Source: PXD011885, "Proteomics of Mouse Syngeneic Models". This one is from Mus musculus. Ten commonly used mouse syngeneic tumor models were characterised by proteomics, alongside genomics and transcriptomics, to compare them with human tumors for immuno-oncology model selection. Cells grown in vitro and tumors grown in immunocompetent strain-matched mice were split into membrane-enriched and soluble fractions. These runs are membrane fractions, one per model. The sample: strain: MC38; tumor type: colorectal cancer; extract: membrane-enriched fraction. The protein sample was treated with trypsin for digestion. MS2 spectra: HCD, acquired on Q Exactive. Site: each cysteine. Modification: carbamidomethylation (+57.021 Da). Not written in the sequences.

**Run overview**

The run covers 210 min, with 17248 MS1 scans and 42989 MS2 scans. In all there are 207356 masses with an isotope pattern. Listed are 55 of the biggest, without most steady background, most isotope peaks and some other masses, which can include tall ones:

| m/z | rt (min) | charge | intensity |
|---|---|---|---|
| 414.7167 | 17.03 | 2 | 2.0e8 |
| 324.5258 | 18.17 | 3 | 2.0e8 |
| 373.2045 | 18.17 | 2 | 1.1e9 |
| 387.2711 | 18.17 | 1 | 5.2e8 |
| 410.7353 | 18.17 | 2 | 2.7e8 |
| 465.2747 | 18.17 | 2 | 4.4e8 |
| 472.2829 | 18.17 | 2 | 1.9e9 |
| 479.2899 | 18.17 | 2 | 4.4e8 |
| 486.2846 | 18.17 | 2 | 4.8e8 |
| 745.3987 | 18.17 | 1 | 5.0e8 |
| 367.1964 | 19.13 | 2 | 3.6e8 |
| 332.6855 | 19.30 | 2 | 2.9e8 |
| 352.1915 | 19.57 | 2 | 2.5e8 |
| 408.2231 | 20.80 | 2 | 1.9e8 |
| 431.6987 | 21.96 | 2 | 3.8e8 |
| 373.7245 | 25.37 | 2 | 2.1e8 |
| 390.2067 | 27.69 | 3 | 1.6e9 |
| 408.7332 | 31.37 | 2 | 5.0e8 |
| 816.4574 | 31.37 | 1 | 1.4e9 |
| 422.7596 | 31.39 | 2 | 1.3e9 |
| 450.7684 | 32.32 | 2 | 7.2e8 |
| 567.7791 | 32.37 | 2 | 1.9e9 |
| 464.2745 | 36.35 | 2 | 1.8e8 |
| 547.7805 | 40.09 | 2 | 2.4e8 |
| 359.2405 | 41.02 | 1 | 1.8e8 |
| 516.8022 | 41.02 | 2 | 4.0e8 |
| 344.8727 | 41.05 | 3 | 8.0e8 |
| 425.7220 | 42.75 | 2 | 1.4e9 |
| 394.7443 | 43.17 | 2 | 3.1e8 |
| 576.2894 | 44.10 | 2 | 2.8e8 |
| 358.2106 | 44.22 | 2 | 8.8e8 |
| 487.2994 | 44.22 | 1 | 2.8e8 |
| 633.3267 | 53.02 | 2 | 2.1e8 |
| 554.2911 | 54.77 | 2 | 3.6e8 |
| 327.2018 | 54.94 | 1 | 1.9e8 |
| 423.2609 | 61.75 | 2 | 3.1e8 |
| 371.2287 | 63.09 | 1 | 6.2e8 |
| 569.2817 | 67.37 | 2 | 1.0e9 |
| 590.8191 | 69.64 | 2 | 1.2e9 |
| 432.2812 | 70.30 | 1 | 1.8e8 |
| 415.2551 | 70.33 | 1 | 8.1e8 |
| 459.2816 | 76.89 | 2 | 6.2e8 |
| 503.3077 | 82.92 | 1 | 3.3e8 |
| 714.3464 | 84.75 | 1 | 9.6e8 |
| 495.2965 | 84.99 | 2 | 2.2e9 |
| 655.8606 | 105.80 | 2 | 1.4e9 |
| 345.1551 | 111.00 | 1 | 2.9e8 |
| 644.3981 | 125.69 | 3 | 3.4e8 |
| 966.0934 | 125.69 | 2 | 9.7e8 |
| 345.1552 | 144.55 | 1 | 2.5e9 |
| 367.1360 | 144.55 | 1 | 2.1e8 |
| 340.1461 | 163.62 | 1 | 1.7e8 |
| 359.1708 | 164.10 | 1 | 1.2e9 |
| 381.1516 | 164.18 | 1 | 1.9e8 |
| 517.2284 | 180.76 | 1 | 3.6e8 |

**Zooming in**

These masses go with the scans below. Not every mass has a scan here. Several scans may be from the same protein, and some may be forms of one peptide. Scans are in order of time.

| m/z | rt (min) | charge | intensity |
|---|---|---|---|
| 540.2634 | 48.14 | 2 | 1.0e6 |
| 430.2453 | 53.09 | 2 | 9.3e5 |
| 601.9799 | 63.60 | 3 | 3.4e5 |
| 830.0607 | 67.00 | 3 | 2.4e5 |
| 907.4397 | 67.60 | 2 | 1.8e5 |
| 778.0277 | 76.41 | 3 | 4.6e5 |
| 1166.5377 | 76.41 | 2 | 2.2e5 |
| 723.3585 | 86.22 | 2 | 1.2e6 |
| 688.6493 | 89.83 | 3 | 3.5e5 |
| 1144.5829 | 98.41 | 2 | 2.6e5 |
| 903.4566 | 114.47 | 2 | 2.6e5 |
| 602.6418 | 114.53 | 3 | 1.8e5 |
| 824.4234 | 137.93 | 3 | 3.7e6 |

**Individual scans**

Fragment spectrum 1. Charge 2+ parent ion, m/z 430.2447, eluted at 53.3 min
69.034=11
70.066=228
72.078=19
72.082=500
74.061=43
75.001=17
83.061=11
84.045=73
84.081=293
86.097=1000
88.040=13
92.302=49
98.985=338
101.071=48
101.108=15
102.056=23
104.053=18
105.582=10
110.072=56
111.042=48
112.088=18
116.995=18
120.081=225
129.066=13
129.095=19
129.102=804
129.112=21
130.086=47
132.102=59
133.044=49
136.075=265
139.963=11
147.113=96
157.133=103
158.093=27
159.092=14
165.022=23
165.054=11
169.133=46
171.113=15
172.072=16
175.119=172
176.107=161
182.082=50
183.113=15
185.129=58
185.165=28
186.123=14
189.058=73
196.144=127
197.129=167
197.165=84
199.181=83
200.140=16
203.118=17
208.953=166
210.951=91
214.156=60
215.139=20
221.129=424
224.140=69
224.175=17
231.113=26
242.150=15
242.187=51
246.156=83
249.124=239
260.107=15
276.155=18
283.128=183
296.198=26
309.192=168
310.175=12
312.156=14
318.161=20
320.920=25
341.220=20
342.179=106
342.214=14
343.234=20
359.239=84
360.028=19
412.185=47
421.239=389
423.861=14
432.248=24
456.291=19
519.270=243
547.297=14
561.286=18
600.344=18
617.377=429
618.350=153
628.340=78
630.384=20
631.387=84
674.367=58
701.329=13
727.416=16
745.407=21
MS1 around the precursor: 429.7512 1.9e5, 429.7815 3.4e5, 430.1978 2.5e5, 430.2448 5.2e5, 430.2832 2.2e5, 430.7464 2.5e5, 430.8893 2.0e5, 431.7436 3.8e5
First choice: QLVCLAR
Certainty: high
Interpreted peaks: imm L/I at 86.097, imm V at 72.082, precursor-H2O(2+) at 421.239, y4 at 519.270, y1 at 175.119, y5 at 618.350, y3 at 359.239, y2 at 246.156, imm Q-NH3 at 84.045, b2-H2O at 224.140, a2 at 214.156, imm C(cam) at 133.044, a1 at 101.071, y1-NH3 at 158.093, imm R at 129.112, b3 at 341.220, imm R-NH3 at 112.088, b2 at 242.150, y3-NH3 at 342.214

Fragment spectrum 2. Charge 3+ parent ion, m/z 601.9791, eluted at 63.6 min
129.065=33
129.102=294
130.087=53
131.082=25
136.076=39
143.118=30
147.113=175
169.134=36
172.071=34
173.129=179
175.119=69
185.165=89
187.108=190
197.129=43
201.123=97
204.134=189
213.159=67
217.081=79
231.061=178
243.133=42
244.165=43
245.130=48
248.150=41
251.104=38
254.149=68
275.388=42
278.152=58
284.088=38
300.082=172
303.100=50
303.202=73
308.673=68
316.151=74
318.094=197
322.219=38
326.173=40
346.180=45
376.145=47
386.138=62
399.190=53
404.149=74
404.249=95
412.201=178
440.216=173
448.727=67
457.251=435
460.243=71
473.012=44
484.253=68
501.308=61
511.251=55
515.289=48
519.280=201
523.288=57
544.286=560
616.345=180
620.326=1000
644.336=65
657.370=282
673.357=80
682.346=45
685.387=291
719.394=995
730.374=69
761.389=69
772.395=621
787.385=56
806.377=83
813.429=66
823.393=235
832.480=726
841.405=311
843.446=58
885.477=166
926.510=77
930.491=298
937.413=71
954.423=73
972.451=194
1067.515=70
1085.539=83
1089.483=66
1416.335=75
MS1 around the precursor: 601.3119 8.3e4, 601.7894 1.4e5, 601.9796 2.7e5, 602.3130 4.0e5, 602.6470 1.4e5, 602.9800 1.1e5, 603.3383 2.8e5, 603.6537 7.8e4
First choice: ESKPVENGMLVTDTVGK
Certainty: high
Interpreted peaks: y6 at 620.326, y7 at 719.394, y8 at 832.480, b8 at 841.405, y1-H2O at 129.102, b8-H2O at 823.393, y5 at 519.280, b9 at 972.451, y2-NH3 at 187.108, y2 at 204.134, internal VT-CO at 173.129, b8-H2O(2+) at 412.201, y1 at 147.113, internal PVEN at 440.216, internal VT at 201.123, y4 at 404.249, internal LV-CO at 185.165, b10 at 1085.539, b2 at 217.081, internal VTD at 316.151, y3 at 303.202, b9-H2O at 954.423, b10-H2O at 1067.515, y14(2+) at 730.374, internal LV at 213.159, b5-H2O at 523.288, y1-NH3 at 130.087, internal ML at 245.130, internal PV at 197.129, internal PVE at 326.173, internal PV-CO at 169.134, internal NG at 172.071
Probably co-isolated: DDSLDLSPQGR [z=2] - y1 at 175.119, b2 at 231.061, b3 at 318.094, y4 at 457.251, y5 at 544.286, y6 at 657.370, y7 at 772.395, y8 at 885.477

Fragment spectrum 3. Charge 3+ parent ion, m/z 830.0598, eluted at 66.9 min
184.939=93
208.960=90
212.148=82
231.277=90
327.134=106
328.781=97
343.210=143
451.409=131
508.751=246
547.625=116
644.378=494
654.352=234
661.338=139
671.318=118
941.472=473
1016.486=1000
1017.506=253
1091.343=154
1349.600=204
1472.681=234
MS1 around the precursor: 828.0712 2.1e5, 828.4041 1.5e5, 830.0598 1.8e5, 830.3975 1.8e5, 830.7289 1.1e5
First choice: RSVPVDSAEAQSGGMPEETLENGK
Certainty: low
Interpreted peaks: y9 at 1016.486, b9 at 941.472, y9(2+) at 508.751, b6 at 654.352, b15 at 1472.681, b3 at 343.210, b14(2+) at 671.318

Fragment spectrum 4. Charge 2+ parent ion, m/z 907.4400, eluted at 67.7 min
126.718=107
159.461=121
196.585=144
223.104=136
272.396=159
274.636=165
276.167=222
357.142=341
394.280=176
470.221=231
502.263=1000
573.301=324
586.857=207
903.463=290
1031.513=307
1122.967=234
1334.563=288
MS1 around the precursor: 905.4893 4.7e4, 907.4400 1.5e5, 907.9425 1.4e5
First choice: [+42.0106]-AGEGLGQQGASATAAPETR
Certainty: fairly high
Interpreted peaks: y4 at 502.263, b4 at 357.142, y5 at 573.301, y11 at 1031.513, y9 at 903.463, b5 at 470.221, y2 at 276.167

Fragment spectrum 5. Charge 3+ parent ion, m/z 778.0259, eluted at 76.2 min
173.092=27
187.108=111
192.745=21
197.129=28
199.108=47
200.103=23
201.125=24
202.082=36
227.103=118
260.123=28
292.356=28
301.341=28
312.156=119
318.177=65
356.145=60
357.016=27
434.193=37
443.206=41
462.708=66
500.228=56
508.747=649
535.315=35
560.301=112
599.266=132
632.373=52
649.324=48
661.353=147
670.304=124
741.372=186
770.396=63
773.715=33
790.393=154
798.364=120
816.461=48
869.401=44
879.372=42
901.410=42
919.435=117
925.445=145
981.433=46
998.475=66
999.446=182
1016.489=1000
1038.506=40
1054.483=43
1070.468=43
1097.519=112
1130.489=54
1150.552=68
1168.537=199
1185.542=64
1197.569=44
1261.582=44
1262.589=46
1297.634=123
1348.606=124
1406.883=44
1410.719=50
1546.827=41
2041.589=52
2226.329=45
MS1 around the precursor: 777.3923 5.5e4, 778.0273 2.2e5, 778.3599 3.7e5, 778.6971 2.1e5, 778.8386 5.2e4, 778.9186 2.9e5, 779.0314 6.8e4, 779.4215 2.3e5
First choice: SVPVDSAEAQSGGMPEETLENGK
Certainty: fairly high
Interpreted peaks: y9 at 1016.489, y9(2+) at 508.747, y7 at 790.393, y6 at 661.353, internal PVDSAE at 599.266, y13 at 1348.606, internal PVD at 312.156, internal PE at 227.103, y8 at 919.435, y5 at 560.301, b2 at 187.108, y9-H2O at 998.475, y3 at 318.177, b13 at 1185.542, internal PEE at 356.145, internal PE-CO at 199.108, y12 iso1 at 1262.589, y12 at 1261.582, internal SGG at 202.082, internal VP at 197.129, internal AQ at 200.103
Probably co-isolated: NREPLMPSPQFIK [z=2] - y5 at 632.373, b6 at 741.372, y7 at 816.461, b11 at 1297.634, b12 at 1410.719

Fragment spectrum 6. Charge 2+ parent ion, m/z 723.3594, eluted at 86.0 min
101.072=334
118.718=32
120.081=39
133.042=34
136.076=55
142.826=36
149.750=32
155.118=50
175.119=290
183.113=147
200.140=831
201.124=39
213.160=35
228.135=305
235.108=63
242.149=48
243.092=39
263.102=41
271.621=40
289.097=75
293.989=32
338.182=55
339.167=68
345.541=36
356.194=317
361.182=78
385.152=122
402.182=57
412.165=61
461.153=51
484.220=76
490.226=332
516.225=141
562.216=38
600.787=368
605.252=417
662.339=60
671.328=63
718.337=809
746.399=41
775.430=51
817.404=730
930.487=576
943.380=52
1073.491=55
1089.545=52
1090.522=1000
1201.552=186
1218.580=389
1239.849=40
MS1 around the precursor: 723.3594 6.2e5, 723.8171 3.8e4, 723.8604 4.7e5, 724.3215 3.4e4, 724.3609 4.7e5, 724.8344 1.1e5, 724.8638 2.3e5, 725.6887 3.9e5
First choice: NLQCLVIDEADR
Certainty: high
Interpreted peaks: y9 at 1090.522, a2 at 200.140, y6 at 718.337, y7 at 817.404, y8 at 930.487, y5 at 605.252, y10 at 1218.580, y10-H2O(2+) at 600.787, imm Q at 101.072, y4 at 490.226, b3 at 356.194, b2 at 228.135, y1 at 175.119, y10-NH3 at 1201.552, b4 at 516.225, y3 at 361.182, internal QC at 289.097, b3-NH3 at 339.167, internal LQC at 402.182, b3-H2O at 338.182, y9-NH3 at 1073.491, internal LQ at 242.149, internal LV at 213.160, imm C(cam) at 133.042

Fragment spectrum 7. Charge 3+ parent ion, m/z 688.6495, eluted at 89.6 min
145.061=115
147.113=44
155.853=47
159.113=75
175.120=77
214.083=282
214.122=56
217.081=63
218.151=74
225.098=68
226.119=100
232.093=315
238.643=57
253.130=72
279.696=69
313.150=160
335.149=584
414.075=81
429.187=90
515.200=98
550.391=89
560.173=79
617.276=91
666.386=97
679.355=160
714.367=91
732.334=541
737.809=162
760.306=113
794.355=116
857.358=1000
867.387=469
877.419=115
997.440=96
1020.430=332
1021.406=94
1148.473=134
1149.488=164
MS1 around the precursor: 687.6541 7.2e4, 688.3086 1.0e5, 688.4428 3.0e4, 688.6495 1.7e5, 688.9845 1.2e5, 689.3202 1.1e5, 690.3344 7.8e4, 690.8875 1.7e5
First choice: SGSVFLTSHQYPFYDCR
Certainty: high
Interpreted peaks: y6 at 857.358, y2 at 335.149, y13(2+) at 867.387, y7 at 1020.430, b3 at 232.093, b3-H2O at 214.083, b4-H2O at 313.150, y8 at 1148.473, b2 at 145.061, y5 at 760.306, y6(2+) at 429.187, y1 at 175.120, internal SH at 225.098, y3-NH3(2+) at 217.081

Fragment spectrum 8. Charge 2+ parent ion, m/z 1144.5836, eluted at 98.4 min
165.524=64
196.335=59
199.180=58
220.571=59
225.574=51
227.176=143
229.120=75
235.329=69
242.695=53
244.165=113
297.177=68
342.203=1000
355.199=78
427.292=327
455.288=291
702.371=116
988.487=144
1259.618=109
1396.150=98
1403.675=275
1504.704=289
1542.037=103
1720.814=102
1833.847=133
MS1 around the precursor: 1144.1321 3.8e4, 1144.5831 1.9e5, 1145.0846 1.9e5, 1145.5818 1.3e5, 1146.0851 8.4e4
First choice: IIDIIDTTGSGDVNTATEVEPK
Certainty: fairly high
Interpreted peaks: b3 at 342.203, a4 at 427.292, b4 at 455.288, y15 at 1504.704, y14 at 1403.675, y9 at 988.487, b2 at 227.176, y18 at 1833.847, y6 at 702.371, y2 at 244.165, y12 at 1259.618, y17 at 1720.814, y3-H2O at 355.199, internal ID at 229.120, a2 at 199.180

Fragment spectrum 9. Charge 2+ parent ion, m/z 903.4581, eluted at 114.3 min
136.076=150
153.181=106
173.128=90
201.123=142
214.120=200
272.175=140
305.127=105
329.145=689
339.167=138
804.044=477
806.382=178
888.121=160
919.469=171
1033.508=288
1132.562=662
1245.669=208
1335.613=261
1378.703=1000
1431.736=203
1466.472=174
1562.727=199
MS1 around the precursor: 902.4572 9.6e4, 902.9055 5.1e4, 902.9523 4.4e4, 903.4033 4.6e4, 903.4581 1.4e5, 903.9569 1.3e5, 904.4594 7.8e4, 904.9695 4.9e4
First choice: SSTVGEIVNLMSVDAQR
Certainty: fairly high
Interpreted peaks: y10 at 1132.562, y9 at 1033.508, y11 at 1245.669, y13 at 1431.736, y7 at 806.382, y8 at 919.469

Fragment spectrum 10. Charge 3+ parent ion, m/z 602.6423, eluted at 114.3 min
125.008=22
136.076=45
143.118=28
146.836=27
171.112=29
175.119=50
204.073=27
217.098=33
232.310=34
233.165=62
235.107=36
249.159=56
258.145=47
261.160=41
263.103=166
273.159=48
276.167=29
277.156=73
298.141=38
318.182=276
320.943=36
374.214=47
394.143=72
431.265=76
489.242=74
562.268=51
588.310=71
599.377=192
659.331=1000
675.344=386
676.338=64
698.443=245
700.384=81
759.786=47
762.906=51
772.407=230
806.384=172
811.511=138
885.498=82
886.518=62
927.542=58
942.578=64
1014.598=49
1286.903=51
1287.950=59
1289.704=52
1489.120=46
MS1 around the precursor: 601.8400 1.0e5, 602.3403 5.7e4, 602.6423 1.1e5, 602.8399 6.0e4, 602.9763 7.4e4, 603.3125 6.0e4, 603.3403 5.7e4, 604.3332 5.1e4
First choice: SSTVGEIVNLMSVDAQR
Certainty: fairly high
Interpreted peaks: y6 at 675.344, y7 at 806.384, y4 at 489.242, y5 at 588.310, y1 at 175.119, y3 at 374.214
Probably co-isolated: GLFLLPCLNR [z=2] - b2 at 171.112, b3 at 318.182, b4 at 431.265, y5 at 659.331, y7 at 885.498

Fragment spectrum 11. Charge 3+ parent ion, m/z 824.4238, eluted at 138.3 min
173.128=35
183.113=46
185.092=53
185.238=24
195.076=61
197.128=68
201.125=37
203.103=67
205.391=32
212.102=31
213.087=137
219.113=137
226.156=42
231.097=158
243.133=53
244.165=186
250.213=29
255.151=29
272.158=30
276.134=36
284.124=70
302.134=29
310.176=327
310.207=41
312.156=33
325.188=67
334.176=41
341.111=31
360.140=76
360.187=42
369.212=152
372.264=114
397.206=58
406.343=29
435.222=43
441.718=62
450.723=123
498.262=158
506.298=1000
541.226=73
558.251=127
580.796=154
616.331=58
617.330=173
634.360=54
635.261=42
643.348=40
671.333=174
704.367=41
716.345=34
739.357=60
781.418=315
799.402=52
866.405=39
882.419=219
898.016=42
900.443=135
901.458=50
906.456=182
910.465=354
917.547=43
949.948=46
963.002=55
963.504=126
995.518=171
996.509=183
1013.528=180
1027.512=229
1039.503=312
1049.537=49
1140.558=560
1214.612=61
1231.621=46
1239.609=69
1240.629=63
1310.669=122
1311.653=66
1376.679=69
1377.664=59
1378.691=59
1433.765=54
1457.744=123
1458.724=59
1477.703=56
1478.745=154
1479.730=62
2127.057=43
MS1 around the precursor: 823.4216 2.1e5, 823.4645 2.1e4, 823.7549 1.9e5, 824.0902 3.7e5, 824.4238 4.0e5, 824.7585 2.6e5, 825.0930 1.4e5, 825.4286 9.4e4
First choice: SQLEELEALFAKTQYPDVYAR
Certainty: low
Interpreted peaks: b20-NH3(2+) at 1140.558, b8-H2O at 882.419, b9 at 1013.528, b9-H2O at 995.518, b8 at 900.443, y11 at 1311.653, y10 at 1240.629, b11-NH3 at 1214.612, y12 at 1458.724, b11 at 1231.621, y7-NH3 at 866.405, y5(2+) at 312.156

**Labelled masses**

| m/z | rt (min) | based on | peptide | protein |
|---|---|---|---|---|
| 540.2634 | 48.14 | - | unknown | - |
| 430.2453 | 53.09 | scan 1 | QLVCLAR | Abcc1 (or a close relative) |
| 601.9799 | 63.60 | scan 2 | ESKPVENGMLVTDTVGK | Abcc1 |
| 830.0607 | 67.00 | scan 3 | RSVPVDSAEAQSGGMPEETLENGK (uncertain) | Ddx18, if the peptide is right |
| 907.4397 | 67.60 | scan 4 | [+42.0106]-AGEGLGQQGASATAAPETR | Rab32 |
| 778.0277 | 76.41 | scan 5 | SVPVDSAEAQSGGMPEETLENGK | Ddx18 |
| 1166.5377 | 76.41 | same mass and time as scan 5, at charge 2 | SVPVDSAEAQSGGMPEETLENGK | Ddx18 |
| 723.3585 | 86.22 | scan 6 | NLQCLVIDEADR | Ddx18 |
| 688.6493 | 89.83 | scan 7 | SGSVFLTSHQYPFYDCR | Plxnb2 |
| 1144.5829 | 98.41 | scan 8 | IIDIIDTTGSGDVNTATEVEPK | Tpp2 |
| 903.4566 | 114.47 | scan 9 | SSTVGEIVNLMSVDAQR | Abcc1 |
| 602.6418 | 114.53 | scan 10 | SSTVGEIVNLMSVDAQR | Abcc1 |
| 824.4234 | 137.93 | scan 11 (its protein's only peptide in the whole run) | SQLEELEALFAKTQYPDVYAR (uncertain) | Crx, if the peptide is right (rests on one peptide) |

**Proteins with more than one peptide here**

- Scans 1, 2, 9 and 10: 3 peptides of Multidrug resistance-associated protein 1 (Abcc1, O35379). These scans cover residues 418-434, 889-905 and 1433-1439 of its 1528 residues. 1 of the peptides could also come from a close relative.
- Scans 5 and 6: 2 peptides of ATP-dependent RNA helicase DDX18 (Ddx18, Q8K363). These scans cover residues 60-82 and 316-327 of its 660 residues. Scan 3 may belong here too.